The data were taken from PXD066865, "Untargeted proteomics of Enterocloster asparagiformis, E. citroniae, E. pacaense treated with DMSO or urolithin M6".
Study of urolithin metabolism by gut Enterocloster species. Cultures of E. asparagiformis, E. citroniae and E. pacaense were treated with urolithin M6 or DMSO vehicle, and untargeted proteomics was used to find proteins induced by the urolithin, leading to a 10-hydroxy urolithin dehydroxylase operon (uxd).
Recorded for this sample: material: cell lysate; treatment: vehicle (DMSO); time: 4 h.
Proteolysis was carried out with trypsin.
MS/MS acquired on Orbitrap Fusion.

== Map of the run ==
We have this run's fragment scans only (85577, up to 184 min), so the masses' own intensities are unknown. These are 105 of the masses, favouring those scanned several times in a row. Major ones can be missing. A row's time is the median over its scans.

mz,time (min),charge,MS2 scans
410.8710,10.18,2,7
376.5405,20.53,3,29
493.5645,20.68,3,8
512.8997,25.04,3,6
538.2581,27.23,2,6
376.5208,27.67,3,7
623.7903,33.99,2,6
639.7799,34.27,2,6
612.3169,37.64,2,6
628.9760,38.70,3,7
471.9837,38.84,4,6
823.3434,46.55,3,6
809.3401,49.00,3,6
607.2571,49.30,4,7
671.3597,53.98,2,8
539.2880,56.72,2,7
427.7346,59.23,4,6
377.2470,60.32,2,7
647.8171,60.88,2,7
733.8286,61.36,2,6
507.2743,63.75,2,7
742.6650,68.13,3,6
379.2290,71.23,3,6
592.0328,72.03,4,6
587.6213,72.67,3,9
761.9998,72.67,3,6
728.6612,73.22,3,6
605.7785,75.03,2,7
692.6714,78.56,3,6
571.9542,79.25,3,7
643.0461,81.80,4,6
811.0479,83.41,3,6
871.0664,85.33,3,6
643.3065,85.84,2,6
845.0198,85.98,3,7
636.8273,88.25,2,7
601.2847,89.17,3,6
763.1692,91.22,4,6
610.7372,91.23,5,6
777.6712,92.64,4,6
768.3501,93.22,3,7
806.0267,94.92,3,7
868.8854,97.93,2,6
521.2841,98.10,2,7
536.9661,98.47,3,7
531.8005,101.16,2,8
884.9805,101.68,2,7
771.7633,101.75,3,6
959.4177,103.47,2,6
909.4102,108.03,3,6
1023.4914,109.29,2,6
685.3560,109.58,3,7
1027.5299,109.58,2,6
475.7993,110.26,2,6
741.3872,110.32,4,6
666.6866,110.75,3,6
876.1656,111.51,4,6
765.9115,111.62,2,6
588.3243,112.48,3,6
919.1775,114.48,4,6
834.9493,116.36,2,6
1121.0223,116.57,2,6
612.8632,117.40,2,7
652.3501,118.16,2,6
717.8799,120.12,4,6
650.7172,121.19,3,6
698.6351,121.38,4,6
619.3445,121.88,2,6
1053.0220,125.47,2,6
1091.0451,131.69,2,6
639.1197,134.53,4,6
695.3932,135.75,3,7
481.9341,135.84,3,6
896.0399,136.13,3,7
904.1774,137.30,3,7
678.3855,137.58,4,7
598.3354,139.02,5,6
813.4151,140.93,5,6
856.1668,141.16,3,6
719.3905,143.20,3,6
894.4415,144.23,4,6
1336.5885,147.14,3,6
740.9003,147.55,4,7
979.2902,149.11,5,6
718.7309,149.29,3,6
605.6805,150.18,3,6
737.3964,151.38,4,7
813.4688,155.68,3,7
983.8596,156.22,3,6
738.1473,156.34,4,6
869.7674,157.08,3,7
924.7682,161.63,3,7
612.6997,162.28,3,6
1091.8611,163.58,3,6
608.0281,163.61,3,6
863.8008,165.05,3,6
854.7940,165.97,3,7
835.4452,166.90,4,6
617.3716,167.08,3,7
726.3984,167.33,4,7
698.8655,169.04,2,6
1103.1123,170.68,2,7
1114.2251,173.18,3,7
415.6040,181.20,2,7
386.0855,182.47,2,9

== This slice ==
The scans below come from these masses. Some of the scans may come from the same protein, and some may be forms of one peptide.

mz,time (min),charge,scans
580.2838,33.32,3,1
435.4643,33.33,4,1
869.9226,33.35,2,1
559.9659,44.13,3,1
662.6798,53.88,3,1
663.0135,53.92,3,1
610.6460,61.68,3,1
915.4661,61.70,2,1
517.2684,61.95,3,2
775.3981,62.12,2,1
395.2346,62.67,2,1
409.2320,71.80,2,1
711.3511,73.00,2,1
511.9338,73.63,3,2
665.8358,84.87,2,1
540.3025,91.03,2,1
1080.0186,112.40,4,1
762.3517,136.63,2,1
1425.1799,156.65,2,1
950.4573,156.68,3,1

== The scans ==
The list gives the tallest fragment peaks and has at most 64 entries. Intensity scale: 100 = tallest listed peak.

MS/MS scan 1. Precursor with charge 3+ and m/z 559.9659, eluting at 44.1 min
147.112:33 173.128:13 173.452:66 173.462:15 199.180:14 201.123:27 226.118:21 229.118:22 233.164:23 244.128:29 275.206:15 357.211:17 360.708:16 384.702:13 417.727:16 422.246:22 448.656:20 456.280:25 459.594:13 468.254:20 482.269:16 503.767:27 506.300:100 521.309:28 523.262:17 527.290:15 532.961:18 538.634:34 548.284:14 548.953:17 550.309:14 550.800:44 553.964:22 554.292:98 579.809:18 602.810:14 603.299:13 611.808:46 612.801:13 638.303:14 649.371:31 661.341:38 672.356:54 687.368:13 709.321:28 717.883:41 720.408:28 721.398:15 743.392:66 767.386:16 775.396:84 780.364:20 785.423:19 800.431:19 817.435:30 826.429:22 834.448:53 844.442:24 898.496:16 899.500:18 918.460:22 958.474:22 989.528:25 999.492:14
Proposed sequence: KDIVTDATNAQVM[Oxidation]KK
Est. probability: 99%
What each peak is: y1 = 147.112, internal VT-CO = 173.128, internal VT = 201.123, b2-H2O = 226.118, internal DI = 229.118, b2 = 244.128, y2 = 275.206, b3 = 357.211, y6++ = 360.708, y7++ = 417.727, y3 = 422.246, b4 = 456.280, y8++ = 468.254, y9++ = 503.767, y4 = 521.309, p-CH4SO+++ = 538.634, p-H2O+++ = 553.964, p-NH3+++ = 554.292, y11-CH4SO++ = 579.809, y11-H2O++ = 602.810, y11-NH3++ = 603.299, y11++ = 611.808, y5 = 649.371, y12++ = 661.341, b6 = 672.356, y13++ = 717.883, y6 = 720.408, b7 = 743.392, y14++ = 775.396, y7-NH3 = 817.435, b8-H2O = 826.429, y7 = 834.448, b8 = 844.442, y8-NH3 = 918.460, b9 = 958.474

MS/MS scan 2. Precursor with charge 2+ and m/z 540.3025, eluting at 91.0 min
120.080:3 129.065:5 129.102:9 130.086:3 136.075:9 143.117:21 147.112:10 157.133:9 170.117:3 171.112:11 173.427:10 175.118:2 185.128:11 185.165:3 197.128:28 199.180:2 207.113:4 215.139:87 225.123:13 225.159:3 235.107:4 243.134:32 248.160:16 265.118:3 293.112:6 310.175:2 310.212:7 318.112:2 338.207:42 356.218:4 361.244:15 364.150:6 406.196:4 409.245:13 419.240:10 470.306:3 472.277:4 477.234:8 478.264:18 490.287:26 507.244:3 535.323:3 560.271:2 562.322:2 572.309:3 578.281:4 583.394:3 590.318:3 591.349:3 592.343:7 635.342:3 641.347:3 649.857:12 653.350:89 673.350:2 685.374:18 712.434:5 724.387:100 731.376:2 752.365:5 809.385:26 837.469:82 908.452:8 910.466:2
Proposed sequence: EILAYELTK
Est. probability: 99%
What each peak is: y1-H2O = 129.102, y1-NH3 = 130.086, imm(Y) = 136.075, y1 = 147.112, internal LA-CO = 157.133, internal LA = 185.128, internal AY-CO = 207.113, a2 = 215.139, b2-H2O = 225.123, internal AY = 235.107, b2 = 243.134, y2 = 248.160, internal YE-CO = 265.118, internal YE = 293.112, b3-H2O = 338.207, b3 = 356.218, y3 = 361.244, internal AYE = 364.150, internal YEL = 406.196, b4-H2O = 409.245, y7++ = 419.240, y4-H2O = 472.277, internal LAYE = 477.234, y4 = 490.287, internal YELT = 507.244, a5 = 562.322, b5-H2O = 572.309, b5 = 590.318, y5-H2O = 635.342, y5 = 653.350, y6 = 724.387, y7 = 837.469

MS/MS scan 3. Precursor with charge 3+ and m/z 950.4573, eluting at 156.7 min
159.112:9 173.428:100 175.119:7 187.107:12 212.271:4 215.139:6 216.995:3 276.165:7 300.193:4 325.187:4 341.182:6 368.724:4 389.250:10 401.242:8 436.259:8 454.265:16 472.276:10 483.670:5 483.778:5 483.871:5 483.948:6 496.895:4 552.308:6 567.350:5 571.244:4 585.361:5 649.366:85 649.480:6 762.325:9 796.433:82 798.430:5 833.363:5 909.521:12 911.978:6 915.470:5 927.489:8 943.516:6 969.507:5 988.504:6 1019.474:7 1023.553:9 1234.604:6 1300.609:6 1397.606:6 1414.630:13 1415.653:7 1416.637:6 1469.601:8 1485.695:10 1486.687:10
Proposed sequence: SVLTAIDGTEYTLADDC[+58.0055]NIFPYLTR
Est. probability: 90%
What each peak is: a2 = 159.112, y1 = 175.119, b2 = 187.107, internal LT = 215.139, y2 = 276.165, b3 = 300.193, y5++ = 325.187, y3 = 389.250, b4 = 401.242, b5-H2O = 454.265, b5 = 472.276, y4 = 552.308, b6-H2O = 567.350, b6 = 585.361, y5 = 649.366, y6 = 796.433, y7 = 909.521, y8 = 1023.553, y11-NH3 = 1397.606, y11 = 1414.630

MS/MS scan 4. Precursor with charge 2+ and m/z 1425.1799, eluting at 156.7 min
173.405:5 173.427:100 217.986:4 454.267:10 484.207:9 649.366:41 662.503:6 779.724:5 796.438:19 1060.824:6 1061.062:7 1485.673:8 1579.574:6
Proposed sequence: SVLTAIDGTEYTLADDC[+58.0055]NIFPYLTR
Est. probability: 60%
What each peak is: b5-H2O = 454.267, y5 = 649.366, y6 = 796.438, y12 = 1485.673

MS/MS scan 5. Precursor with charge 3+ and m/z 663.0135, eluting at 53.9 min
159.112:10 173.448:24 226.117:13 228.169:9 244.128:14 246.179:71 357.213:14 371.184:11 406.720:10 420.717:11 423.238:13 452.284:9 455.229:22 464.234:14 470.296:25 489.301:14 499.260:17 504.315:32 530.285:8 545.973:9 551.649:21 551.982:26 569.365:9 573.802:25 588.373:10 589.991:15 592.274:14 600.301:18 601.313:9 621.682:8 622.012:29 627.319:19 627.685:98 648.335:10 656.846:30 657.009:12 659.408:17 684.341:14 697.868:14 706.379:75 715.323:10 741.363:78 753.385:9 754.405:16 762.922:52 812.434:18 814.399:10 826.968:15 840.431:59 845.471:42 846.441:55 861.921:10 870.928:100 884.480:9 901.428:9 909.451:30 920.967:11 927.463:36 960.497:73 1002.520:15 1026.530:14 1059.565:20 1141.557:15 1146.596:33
Proposed sequence: RNVEQGGVSVDGEAVKDVK at M+1
Est. probability: 99%
What each peak is: y2-H2O = 228.169, internal KD = 244.128, y2 = 246.179, b7++ = 371.184, b8++ = 420.717, y8++ = 423.238, b9-H2O++ = 455.229, b9++ = 464.234, y4 = 489.301, b4 = 499.260, y10++ = 530.285, y11++ = 573.802, y5 = 588.373, b5 = 627.319, y6 = 659.408, b6 = 684.341, b7 = 741.363, a8 = 812.434, b8 = 840.431, y8 = 845.471, b17-H2O++ = 861.921, b17++ = 870.928, b9-H2O = 909.451, b9 = 927.463, y9 = 960.497, b10 = 1026.530, y10 = 1059.565, b11 = 1141.557, y11 = 1146.596

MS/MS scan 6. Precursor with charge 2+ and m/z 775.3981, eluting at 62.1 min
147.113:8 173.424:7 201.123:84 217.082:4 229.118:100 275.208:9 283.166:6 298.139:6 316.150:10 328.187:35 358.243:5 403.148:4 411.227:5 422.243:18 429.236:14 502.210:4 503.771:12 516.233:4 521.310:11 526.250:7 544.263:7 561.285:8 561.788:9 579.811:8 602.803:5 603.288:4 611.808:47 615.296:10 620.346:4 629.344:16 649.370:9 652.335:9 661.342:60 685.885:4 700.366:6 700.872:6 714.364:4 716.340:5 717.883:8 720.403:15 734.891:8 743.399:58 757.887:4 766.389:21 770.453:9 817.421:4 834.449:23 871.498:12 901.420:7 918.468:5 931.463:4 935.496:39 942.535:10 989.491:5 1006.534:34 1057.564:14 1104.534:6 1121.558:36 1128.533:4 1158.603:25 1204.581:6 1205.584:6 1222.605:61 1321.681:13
Relative to scan 1, this peptide measures about 128.09 Da lighter. Recurring here: that scan's y4, y5, y6, y7, y9++, y11++, y12++ and y13++. Moved by the same mass: that scan's b3 to 229.118 (b2 here), b4 to 328.187 (b3 here), b6 to 544.263 (b5 here), b7 to 615.296 (b6 here), b8 to 716.340 (b7 here).
Proposed sequence: DIVTDATNAQVM[Oxidation]KK
Est. probability: 99%
What each peak is: y1 = 147.113, a2 = 201.123, internal TD = 217.082, b2 = 229.118, y2 = 275.208, internal VTD-H2O = 298.139, internal VTD = 316.150, b3 = 328.187, y3-CH4SO = 358.243, b4-H2O = 411.227, y3 = 422.243, b4 = 429.236, y9++ = 503.771, y4 = 521.310, b5-H2O = 526.250, b5 = 544.263, y10++ = 561.285, y10++ iso1 = 561.788, y11-CH4SO++ = 579.811, y11-H2O++ = 602.803, y11-NH3++ = 603.288, y11++ = 611.808, b6 = 615.296, y12-CH4SO++ = 629.344, y5 = 649.370, y12-H2O++ = 652.335, y12++ = 661.342, y13-CH4SO++ = 685.885, b7 = 716.340, y13++ = 717.883, y6 = 720.403, p-CH4SO++ = 743.399, p-H2O++ = 766.389, y7-CH4SO = 770.453, y7-NH3 = 817.421, y7 = 834.449, y8-CH4SO = 871.498, b9 = 901.420, y8-NH3 = 918.468, y8 = 935.496, y9-CH4SO = 942.535, y9 = 1006.534, y10-CH4SO = 1057.564, y10-NH3 = 1104.534, y10 = 1121.558, y11-CH4SO = 1158.603, y11-H2O = 1204.581, y11-NH3 = 1205.584, y11 = 1222.605, y12 = 1321.681

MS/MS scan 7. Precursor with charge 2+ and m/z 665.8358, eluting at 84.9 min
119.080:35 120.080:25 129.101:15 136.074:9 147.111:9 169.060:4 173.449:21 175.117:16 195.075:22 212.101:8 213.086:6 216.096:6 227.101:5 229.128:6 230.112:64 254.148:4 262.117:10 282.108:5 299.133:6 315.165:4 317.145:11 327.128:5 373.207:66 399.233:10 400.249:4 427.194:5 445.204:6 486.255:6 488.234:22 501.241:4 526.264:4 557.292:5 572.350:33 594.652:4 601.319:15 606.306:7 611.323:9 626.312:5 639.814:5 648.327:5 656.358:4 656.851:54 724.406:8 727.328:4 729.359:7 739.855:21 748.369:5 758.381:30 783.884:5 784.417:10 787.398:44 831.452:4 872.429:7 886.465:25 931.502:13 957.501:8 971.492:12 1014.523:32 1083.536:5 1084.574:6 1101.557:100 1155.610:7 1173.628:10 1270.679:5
Proposed sequence: TQSGAVWLDPEK
Est. probability: 99%
What each peak is: y1-H2O = 129.101, y1 = 147.111, b2-H2O = 212.101, b2-NH3 = 213.086, internal QS = 216.096, internal PE = 227.101, b2 = 230.112, b3-H2O = 299.133, internal SGAV = 315.165, b3 = 317.145, y3 = 373.207, b5-H2O = 427.194, b5 = 445.204, y4 = 488.234, b6-H2O = 526.264, y5 = 601.319, y11-H2O++ = 606.306, y6 = 787.398, y7 = 886.465, y8 = 957.501, y9 = 1014.523, y10-H2O = 1083.536, y10 = 1101.557
Apparently also in the isolation window: RIEFPDNVIAR, charge 2, m/z 665.37; its peaks: y1 = 175.117, b3 = 399.233, y5 = 572.350, b6 = 758.381, b7 = 872.429, y8 = 931.502, b8 = 971.492, b9 = 1084.574, b10 = 1155.610, y10 = 1173.628

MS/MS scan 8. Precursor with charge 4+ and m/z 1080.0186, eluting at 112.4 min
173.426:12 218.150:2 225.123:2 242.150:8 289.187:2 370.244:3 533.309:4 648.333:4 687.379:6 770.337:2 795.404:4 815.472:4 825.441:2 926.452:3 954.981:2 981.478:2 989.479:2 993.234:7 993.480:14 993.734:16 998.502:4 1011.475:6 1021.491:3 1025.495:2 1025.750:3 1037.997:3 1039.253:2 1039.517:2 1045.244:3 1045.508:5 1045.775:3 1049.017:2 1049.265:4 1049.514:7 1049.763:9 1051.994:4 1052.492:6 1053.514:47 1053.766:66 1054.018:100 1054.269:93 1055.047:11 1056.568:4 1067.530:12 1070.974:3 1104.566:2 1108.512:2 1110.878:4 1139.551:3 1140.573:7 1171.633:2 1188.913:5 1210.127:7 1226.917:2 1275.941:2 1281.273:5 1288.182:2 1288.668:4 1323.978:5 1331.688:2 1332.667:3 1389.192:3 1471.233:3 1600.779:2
Proposed sequence: no confident match

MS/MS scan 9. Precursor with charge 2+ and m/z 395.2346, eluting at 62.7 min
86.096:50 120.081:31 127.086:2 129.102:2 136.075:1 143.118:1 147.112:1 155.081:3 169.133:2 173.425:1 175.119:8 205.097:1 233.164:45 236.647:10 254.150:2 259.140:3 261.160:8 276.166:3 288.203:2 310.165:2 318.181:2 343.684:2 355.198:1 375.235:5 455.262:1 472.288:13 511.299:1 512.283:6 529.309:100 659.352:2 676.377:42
Proposed sequence: IFGPVTR
Est. probability: 99%
What each peak is: imm(L/I) = 86.096, imm(F) = 120.081, internal GP-CO = 127.086, internal GP = 155.081, y1 = 175.119, internal FG = 205.097, a2 = 233.164, y4++ = 236.647, internal GPV = 254.150, y2-NH3 = 259.140, b2 = 261.160, y2 = 276.166, b3 = 318.181, internal GPVT = 355.198, y3 = 375.235, y4-NH3 = 455.262, y4 = 472.288, y5-H2O = 511.299, y5-NH3 = 512.283, y5 = 529.309, y6-NH3 = 659.352, y6 = 676.377

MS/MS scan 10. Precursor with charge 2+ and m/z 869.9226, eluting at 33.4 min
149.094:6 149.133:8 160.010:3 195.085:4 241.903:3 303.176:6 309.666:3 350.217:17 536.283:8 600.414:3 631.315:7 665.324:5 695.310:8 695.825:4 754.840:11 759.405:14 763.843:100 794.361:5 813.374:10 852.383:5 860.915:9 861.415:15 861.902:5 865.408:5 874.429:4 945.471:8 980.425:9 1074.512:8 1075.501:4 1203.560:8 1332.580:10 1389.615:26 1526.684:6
Proposed sequence: LVHGEEEADKAQEGAR
Est. probability: 99%
What each peak is: internal HG = 195.085, y3 = 303.176, b3 = 350.217, b5 = 536.283, y6 = 631.315, b6 = 665.324, y13++ = 695.310, y14-H2O++ = 754.840, y7 = 759.405, y14++ = 763.843, b7 = 794.361, y15++ = 813.374, p-H2O++ = 860.915, p-NH3++ = 861.415, b8 = 865.408, y8 = 874.429, y9 = 945.471, b9 = 980.425, y10 = 1074.512, y11 = 1203.560, y12 = 1332.580, y13 = 1389.615, y14 = 1526.684

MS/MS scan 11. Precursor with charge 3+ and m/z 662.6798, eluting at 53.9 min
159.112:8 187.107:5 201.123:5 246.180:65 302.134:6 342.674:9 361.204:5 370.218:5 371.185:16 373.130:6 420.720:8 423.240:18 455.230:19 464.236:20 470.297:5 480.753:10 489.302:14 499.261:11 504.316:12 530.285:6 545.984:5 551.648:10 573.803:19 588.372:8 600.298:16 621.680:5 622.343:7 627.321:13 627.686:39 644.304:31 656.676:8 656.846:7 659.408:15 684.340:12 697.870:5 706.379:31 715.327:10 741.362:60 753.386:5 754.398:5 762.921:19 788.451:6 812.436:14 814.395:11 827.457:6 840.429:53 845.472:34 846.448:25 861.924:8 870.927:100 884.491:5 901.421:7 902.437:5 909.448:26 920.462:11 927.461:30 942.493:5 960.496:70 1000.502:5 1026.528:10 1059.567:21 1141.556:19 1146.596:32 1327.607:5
Proposed sequence: RNVEQGGVSVDGEAVKDVK
Est. probability: 99%
What each peak is: internal VS-CO = 159.112, internal VS = 187.107, y2 = 246.180, internal SVD = 302.134, b6++ = 342.674, y3 = 361.204, b3 = 370.218, b7++ = 371.185, b8++ = 420.720, y8++ = 423.240, b9-H2O++ = 455.230, b9++ = 464.236, y9++ = 480.753, y4 = 489.302, b4 = 499.261, y10++ = 530.285, y11++ = 573.803, y5 = 588.372, b5 = 627.321, p-H2O+++ = 656.676, y6 = 659.408, b6 = 684.340, b7 = 741.362, y7 = 788.451, a8 = 812.436, y8-H2O = 827.457, b8 = 840.429, y8 = 845.472, b17-H2O++ = 861.924, b17++ = 870.927, b9-H2O = 909.448, b18++ = 920.462, b9 = 927.461, y9-H2O = 942.493, y9 = 960.496, b10 = 1026.528, y10 = 1059.567, b11 = 1141.556, y11 = 1146.596

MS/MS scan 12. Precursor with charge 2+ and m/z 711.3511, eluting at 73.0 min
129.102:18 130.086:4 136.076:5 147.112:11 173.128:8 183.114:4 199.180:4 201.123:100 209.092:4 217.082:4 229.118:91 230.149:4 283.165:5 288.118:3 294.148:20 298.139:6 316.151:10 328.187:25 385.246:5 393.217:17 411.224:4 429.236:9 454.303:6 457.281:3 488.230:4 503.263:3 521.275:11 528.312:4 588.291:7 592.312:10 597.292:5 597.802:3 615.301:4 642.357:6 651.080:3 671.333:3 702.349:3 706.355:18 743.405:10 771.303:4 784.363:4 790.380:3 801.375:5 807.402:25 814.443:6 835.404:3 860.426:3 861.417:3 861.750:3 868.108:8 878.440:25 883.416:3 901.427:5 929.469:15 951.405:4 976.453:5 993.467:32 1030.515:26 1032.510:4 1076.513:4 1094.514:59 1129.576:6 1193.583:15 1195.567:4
Compared with scan 6, the neutral mass is about 128.09 Da lighter. Shared peaks include scan 6's b2, b3, b4, b6, b9 and y1. Shifted by that mass: that scan's y3 to 294.148 (y2 here), y4 to 393.217 (y3 here), y5 to 521.275 (y4 here), y6 to 592.312 (y5 here), y7 to 706.355 (y6 here).
Proposed sequence: DIVTDATNAQVM[Oxidation]K
Est. probability: 99%
What each peak is: y1-H2O = 129.102, y1-NH3 = 130.086, y1 = 147.112, a2 = 201.123, internal TD = 217.082, b2 = 229.118, y2-CH4SO = 230.149, internal TDA = 288.118, y2 = 294.148, internal VTD-H2O = 298.139, internal VTD = 316.151, b3 = 328.187, y3 = 393.217, b4-H2O = 411.224, b4 = 429.236, y9-H2O++ = 488.230, y4-H2O = 503.263, y4 = 521.275, y5-CH4SO = 528.312, y11-H2O++ = 588.291, y5 = 592.312, y11++ = 597.292, b6 = 615.301, y6-CH4SO = 642.357, p-H2O++ = 702.349, y6 = 706.355, y7-CH4SO = 743.405, y7-NH3 = 790.380, y7 = 807.402, y8-CH4SO = 814.443, y8-H2O = 860.426, y8-NH3 = 861.417, y8 = 878.440, b9-H2O = 883.416, b9 = 901.427, y9-CH4SO = 929.469, y9 = 993.467, y10-CH4SO = 1030.515, y10-H2O = 1076.513, y10 = 1094.514, y11 = 1193.583

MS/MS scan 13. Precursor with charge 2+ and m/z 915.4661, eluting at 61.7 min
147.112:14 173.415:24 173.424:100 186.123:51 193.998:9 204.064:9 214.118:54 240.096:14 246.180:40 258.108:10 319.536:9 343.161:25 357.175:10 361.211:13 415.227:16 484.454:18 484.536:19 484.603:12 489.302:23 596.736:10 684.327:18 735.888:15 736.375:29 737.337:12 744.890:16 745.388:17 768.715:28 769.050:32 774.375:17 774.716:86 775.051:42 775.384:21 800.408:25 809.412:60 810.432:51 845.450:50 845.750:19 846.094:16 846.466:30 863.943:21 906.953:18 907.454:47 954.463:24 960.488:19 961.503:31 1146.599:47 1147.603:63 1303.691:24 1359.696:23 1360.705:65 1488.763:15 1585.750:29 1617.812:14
Against scan 11, the neutral mass is about 156.10 Da lighter. Shared peaks include that scan's y2, y3, y4, y9 and y11. Moved by the same mass: scan 11's b3 to 214.118 (b2 here), b4 to 343.161 (b3 here), b8 to 684.327 (b7 here).
Proposed sequence: NVEQGGVSVDGEAVKDVK
Est. probability: 99%
What each peak is: y1 = 147.112, a2 = 186.123, b2 = 214.118, internal GEA-H2O = 240.096, y2 = 246.180, internal GEA = 258.108, b3 = 343.161, internal VEQ = 357.175, y3 = 361.211, y4 = 489.302, b7 = 684.327, p-NH3++ = 906.953, y9 = 960.488, y11 = 1146.599, y11 iso1 = 1147.603, y14 = 1359.696

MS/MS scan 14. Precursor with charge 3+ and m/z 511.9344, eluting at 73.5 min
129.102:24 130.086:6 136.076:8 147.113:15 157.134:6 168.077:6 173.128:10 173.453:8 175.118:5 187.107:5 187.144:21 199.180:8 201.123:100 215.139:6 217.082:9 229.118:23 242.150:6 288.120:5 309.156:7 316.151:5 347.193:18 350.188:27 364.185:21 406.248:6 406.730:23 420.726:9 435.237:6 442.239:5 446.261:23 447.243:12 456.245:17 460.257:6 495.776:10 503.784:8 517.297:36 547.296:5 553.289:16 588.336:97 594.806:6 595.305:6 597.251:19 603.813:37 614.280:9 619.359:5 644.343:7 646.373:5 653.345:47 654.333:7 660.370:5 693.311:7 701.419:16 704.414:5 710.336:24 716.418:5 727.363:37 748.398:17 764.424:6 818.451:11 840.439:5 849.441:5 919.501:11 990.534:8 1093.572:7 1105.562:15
Against scan 6, the neutral mass is about 16.00 Da lighter. The peaks in common include that scan's b2 and y1. Shifted by that mass: scan 6's y3 to 406.248, y6 to 704.414, y7 to 818.451, y8 to 919.501, y9 to 990.534.
Proposed sequence: DIVTDATNAQVMKK
Est. probability: 99%
What each peak is: y1-H2O = 129.102, y1-NH3 = 130.086, y1 = 147.113, a2 = 201.123, b2 = 229.118, internal TDA = 288.120, internal VTD = 316.151, y3 = 406.248, y8++ = 460.257, y9++ = 495.776, y10++ = 553.289, y11-H2O++ = 594.806, y11-NH3++ = 595.305, y11++ = 603.813, y12-H2O++ = 644.343, y12++ = 653.345, y6 = 704.414, y7 = 818.451, y8 = 919.501, y9 = 990.534, y10 = 1105.562

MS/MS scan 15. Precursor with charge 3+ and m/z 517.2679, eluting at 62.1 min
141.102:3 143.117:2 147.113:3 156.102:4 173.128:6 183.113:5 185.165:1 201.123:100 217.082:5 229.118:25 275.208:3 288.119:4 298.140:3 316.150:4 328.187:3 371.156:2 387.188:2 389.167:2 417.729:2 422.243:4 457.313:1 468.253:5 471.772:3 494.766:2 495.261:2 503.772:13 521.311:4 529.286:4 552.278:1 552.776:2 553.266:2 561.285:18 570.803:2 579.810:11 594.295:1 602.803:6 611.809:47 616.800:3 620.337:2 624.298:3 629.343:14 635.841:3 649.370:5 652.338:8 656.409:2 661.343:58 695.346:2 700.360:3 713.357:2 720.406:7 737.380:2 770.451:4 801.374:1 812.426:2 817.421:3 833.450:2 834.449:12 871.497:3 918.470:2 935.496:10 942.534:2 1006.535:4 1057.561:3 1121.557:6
The same neutral mass as scan 6, in a different charge state and at about the same time. Recurring here: that scan's y7, y8, y9, y9++, y10, y10++, y11++ and y12++.
Proposed sequence: DIVTDATNAQVM[Oxidation]KK
Est. probability: 99%
What each peak is: y1 = 147.113, a2 = 201.123, internal TD = 217.082, b2 = 229.118, y2 = 275.208, internal TDA = 288.119, internal VTD-H2O = 298.140, internal VTD = 316.150, b3 = 328.187, internal VTDA = 387.188, internal TDAT = 389.167, y7++ = 417.729, y3 = 422.243, y4-CH4SO = 457.313, y8++ = 468.253, y9-CH4SO++ = 471.772, y9-H2O++ = 494.766, y9-NH3++ = 495.261, y9++ = 503.772, y4 = 521.311, y10-CH4SO++ = 529.286, y10-H2O++ = 552.278, y10-NH3++ = 552.776, y10++ = 561.285, y11-CH4SO++ = 579.810, y11-H2O++ = 602.803, y11++ = 611.809, y12-CH4SO++ = 629.343, y5 = 649.370, y12-H2O++ = 652.338, y6-CH4SO = 656.409, y12++ = 661.343, y6 = 720.406, y7-CH4SO = 770.451, y7-NH3 = 817.421, y7 = 834.449, y8-CH4SO = 871.497, y8-NH3 = 918.470, y8 = 935.496, y9-CH4SO = 942.534, y9 = 1006.535, y10-CH4SO = 1057.561, y10 = 1121.557

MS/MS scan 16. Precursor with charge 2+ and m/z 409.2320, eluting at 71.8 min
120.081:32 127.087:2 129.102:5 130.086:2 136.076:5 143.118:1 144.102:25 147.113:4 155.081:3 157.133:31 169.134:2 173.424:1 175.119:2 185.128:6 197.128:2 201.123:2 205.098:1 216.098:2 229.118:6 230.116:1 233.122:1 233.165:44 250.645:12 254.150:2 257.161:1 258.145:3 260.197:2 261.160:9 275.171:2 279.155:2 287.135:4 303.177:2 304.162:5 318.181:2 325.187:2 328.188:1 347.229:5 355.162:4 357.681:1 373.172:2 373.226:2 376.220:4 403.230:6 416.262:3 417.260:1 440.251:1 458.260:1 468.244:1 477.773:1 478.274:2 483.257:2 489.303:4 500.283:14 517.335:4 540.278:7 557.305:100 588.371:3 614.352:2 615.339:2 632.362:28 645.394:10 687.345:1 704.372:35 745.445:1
Compared with scan 9, the neutral mass is about 27.99 Da heavier. Shared peaks include that scan's b2, b3 and y1. Moved by the same mass, divided by the ion's charge: that scan's y2 to 304.162, y3 to 403.230, y4 to 500.283, y4++ to 250.645, y5 to 557.305.
Proposed sequence: IFGPVT[Formyl]R
Est. probability: 90%
What each peak is: imm(F) = 120.081, internal GP-CO = 127.087, internal GP = 155.081, internal PV-CO = 169.134, y1 = 175.119, internal PV = 197.128, internal VT[Formyl]-CO = 201.123, internal FG = 205.098, internal VT[Formyl] = 229.118, a2 = 233.165, y4++ = 250.645, internal GPV = 254.150, b2 = 261.160, y5++ = 279.155, y2-NH3 = 287.135, y2 = 304.162, b3 = 318.181, y3 = 403.230, y4-NH3 = 483.257, y4 = 500.283, y5-NH3 = 540.278, y5 = 557.305, y6-NH3 = 687.345, y6 = 704.372

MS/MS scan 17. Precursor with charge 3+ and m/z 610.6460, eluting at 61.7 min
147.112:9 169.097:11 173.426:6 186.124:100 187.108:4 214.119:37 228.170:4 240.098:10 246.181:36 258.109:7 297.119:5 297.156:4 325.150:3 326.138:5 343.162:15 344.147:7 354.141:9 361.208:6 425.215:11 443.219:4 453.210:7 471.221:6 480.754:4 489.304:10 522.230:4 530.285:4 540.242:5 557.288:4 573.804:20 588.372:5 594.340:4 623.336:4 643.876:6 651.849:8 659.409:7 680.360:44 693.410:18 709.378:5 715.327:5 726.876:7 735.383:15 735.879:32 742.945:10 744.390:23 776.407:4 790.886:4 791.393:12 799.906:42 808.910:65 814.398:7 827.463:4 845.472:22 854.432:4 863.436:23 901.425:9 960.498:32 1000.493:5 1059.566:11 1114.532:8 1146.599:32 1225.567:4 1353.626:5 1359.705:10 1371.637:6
Same neutral mass as scan 13, at another charge and at about the same time. The peaks in common include scan 13's b3, y1, y2, y3, y4, y9, y11 and y14.
Proposed sequence: NVEQGGVSVDGEAVKDVK
Est. probability: 99%
What each peak is: y1 = 147.112, internal VS-H2O = 169.097, a2 = 186.124, internal VS = 187.108, b2 = 214.119, y2-H2O = 228.170, internal EQ-H2O = 240.098, y2 = 246.181, internal EQ = 258.109, b3-H2O = 325.150, b3-NH3 = 326.138, b3 = 343.162, y3 = 361.208, b4-H2O = 453.210, b4 = 471.221, y9++ = 480.754, y4 = 489.304, y10++ = 530.285, y11++ = 573.804, y5 = 588.372, y12++ = 623.336, y13++ = 651.849, y6 = 659.409, y14++ = 680.360, y15-H2O++ = 735.383, y15-NH3++ = 735.879, y15++ = 744.390, y16-H2O++ = 799.906, y16++ = 808.910, y8-H2O = 827.463, y8 = 845.472, y9 = 960.498, y10 = 1059.566, y11 = 1146.599, y14 = 1359.705

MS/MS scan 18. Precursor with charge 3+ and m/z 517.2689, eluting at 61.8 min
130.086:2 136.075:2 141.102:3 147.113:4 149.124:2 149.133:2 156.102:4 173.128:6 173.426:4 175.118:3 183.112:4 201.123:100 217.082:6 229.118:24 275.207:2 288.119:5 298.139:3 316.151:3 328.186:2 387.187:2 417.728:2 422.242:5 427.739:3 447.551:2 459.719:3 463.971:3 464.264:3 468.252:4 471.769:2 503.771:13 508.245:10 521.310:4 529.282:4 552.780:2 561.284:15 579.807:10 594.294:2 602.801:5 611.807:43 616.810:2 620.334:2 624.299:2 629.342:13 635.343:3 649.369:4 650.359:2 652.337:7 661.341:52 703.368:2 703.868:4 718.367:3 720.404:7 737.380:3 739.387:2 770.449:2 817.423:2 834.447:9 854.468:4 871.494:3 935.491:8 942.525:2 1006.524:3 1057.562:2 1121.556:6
The same precursor as scan 15 and at about the same time. Recurring here: scan 15's y8, y8++, y9, y9++, y10, y10++, y11++ and y12++.
Proposed sequence: DIVTDATNAQVM[Oxidation]KK
Est. probability: 99%
What each peak is: y1-NH3 = 130.086, y1 = 147.113, a2 = 201.123, internal TD = 217.082, b2 = 229.118, y2 = 275.207, internal TDA = 288.119, internal VTD-H2O = 298.139, internal VTD = 316.151, b3 = 328.186, internal VTDA = 387.187, y7++ = 417.728, y3 = 422.242, y8++ = 468.252, y9-CH4SO++ = 471.769, y9++ = 503.771, y4 = 521.310, y10-CH4SO++ = 529.282, y10++ = 561.284, y11-CH4SO++ = 579.807, y11-H2O++ = 602.801, y11++ = 611.807, y12-CH4SO++ = 629.342, y5 = 649.369, y12-H2O++ = 652.337, y12++ = 661.341, y6 = 720.404, y7-CH4SO = 770.449, y7-NH3 = 817.423, y7 = 834.447, y8-CH4SO = 871.494, y8 = 935.491, y9 = 1006.524, y10-CH4SO = 1057.562, y10 = 1121.556

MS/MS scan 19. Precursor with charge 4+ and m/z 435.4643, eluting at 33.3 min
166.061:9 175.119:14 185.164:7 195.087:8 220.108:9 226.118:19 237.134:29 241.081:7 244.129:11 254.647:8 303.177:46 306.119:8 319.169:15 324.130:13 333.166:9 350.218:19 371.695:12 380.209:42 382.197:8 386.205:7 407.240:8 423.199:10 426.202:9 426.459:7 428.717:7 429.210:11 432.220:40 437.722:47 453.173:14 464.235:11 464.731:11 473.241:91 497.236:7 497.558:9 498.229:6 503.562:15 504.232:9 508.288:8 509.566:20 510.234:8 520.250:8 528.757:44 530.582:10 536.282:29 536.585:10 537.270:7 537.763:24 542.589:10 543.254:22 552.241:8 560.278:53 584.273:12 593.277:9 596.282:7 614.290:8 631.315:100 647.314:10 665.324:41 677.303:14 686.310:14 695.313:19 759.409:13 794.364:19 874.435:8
The same neutral mass as scan 10, at another charge and at about the same time. Recurring here: scan 10's b5, b6, b7, y3, y6, y7, y8 and y13++.
Proposed sequence: LVHGEEEADKAQEGAR
Est. probability: 99%
What each peak is: y1 = 175.119, a2 = 185.164, internal HG = 195.087, internal VH = 237.134, internal DK = 244.129, y3 = 303.177, internal HGE-H2O = 306.119, internal HGE = 324.130, b6++ = 333.166, b3 = 350.218, y7-NH3++ = 371.695, y7++ = 380.209, internal ADKA = 386.205, b4 = 407.240, internal VHGE = 423.199, y8-H2O++ = 428.717, y8-NH3++ = 429.210, y4 = 432.220, y8++ = 437.722, internal HGEE = 453.173, y9-H2O++ = 464.235, y9-NH3++ = 464.731, y9++ = 473.241, a5 = 508.288, y14+++ = 509.566, y10-H2O++ = 528.757, b5 = 536.282, y10++ = 537.763, y15+++ = 542.589, y5-NH3 = 543.254, y5 = 560.278, y11-H2O++ = 593.277, y6-NH3 = 614.290, y6 = 631.315, b6-H2O = 647.314, b6 = 665.324, y13-H2O++ = 686.310, y13++ = 695.313, y7 = 759.409, b7 = 794.364, y8 = 874.435

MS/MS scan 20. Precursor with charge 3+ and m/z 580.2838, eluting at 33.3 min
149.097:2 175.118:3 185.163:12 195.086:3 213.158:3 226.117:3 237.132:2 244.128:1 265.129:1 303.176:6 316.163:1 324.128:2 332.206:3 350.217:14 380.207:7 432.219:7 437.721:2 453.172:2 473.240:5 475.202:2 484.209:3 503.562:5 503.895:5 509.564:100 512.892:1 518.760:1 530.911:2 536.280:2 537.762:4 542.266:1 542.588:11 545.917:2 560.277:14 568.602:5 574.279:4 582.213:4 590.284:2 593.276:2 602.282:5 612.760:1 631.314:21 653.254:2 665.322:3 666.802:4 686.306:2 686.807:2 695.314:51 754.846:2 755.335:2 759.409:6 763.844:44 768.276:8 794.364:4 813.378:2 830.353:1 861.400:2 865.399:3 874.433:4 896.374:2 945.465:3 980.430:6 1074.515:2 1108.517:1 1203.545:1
Same neutral mass as scan 10, in a different charge state and at about the same time. Shared peaks include scan 10's y7, y8, y9, y10, y11, y13++, y14++ and y15++.
Proposed sequence: LVHGEEEADKAQEGAR
Est. probability: 99%
What each peak is: y1 = 175.118, a2 = 185.163, internal HG = 195.086, b2 = 213.158, internal VH = 237.132, internal DK = 244.128, y3 = 303.176, y6++ = 316.163, internal HGE = 324.128, b3-H2O = 332.206, b3 = 350.217, y7++ = 380.207, y4 = 432.219, y8++ = 437.721, internal HGEE = 453.172, y9++ = 473.240, y14+++ = 509.564, b5 = 536.280, y10++ = 537.762, y5-H2O = 542.266, y15+++ = 542.588, y5 = 560.277, p-H2O+++ = 574.279, b11++ = 590.284, y11-H2O++ = 593.276, y11++ = 602.282, y6 = 631.314, b6 = 665.322, y12++ = 666.802, y13-H2O++ = 686.306, y13-NH3++ = 686.807, y13++ = 695.314, y14-NH3++ = 755.335, y7 = 759.409, y14++ = 763.844, b7 = 794.364, y15++ = 813.378, b8 = 865.399, y8 = 874.433, y9 = 945.465, b9 = 980.430, y10 = 1074.515, b10 = 1108.517, y11 = 1203.545

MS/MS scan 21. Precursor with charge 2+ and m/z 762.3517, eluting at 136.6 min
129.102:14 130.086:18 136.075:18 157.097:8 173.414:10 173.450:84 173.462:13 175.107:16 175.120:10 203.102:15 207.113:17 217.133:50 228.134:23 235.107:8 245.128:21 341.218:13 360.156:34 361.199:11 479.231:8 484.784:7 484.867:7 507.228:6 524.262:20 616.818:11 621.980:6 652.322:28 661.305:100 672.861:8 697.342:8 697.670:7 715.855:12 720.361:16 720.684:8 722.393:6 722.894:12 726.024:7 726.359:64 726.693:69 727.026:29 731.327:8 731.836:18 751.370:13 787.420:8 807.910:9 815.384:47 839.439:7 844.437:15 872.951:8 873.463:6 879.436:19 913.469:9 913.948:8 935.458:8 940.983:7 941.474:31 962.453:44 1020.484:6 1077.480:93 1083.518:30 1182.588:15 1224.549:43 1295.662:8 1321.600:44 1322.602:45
Proposed sequence: TTPFDFYQYWR
Est. probability: 99%
What each peak is: imm(Y) = 136.075, a2 = 175.107, y1 = 175.120, b2 = 203.102, internal PFD = 360.156, y2 = 361.199, internal PFDF = 507.228, y3 = 524.262, y4 = 652.322, y9++ = 661.305, y5 = 815.384, y6 = 962.453, y7 = 1077.480, y8 = 1224.549, y9 = 1321.600, y9 iso1 = 1322.602

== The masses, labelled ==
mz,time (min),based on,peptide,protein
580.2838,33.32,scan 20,LVHGEEEADKAQEGAR,tyrS
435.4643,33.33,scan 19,LVHGEEEADKAQEGAR,tyrS
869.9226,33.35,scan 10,LVHGEEEADKAQEGAR,tyrS
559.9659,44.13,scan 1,KDIVTDATNAQVM[Oxidation]KK,rpmI
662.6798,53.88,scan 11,RNVEQGGVSVDGEAVKDVK,tyrS
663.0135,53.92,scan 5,RNVEQGGVSVDGEAVKDVK at M+1,tyrS
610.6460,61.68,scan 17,NVEQGGVSVDGEAVKDVK,tyrS
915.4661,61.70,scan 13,NVEQGGVSVDGEAVKDVK,tyrS
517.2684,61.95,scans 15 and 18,DIVTDATNAQVM[Oxidation]KK,rpmI
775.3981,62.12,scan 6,DIVTDATNAQVM[Oxidation]KK,rpmI
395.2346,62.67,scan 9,IFGPVTR,Uncharacterized protein (A0ABV1D754)
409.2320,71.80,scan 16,IFGPVT[Formyl]R,Uncharacterized protein (A0ABV1D754)
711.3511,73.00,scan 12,DIVTDATNAQVM[Oxidation]K,rpmI
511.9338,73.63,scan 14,DIVTDATNAQVMKK,rpmI
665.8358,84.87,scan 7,TQSGAVWLDPEK,tyrS
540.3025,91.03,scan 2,EILAYELTK,tyrS
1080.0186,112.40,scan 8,unknown,-
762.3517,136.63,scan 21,TTPFDFYQYWR,tyrS
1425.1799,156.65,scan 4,SVLTAIDGTEYTLADDC[+58.0055]NIFPYLTR (uncertain),"Uncharacterized protein (A0ABV1D754), if the peptide is right"
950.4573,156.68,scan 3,SVLTAIDGTEYTLADDC[+58.0055]NIFPYLTR,Uncharacterized protein (A0ABV1D754)

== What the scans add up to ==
- Scans 1, 6, 12, 14, 15 and 18: 3 peptides of Large ribosomal subunit protein bL35 (rpmI, C0D2Q2, [Clostridium] asparagiforme). These scans cover residues 46-60 of its 65 residues.
- Scans 2, 5, 7, 10, 11, 13, 17, 19, 20 and 21: 6 peptides of Tyrosine--tRNA ligase (tyrS, C0D589, [Clostridium] asparagiforme). These scans cover residues 231-253, 291-315 and 362-380 of its 408 residues.
- Scans 3, 9 and 16: 2 peptides of Uncharacterized protein (WMQ36_14760, A0ABV1D754, Enterocloster hominis). These scans cover residues 76-82 and 181-205 of its 237 residues. Scan 4 may belong here too.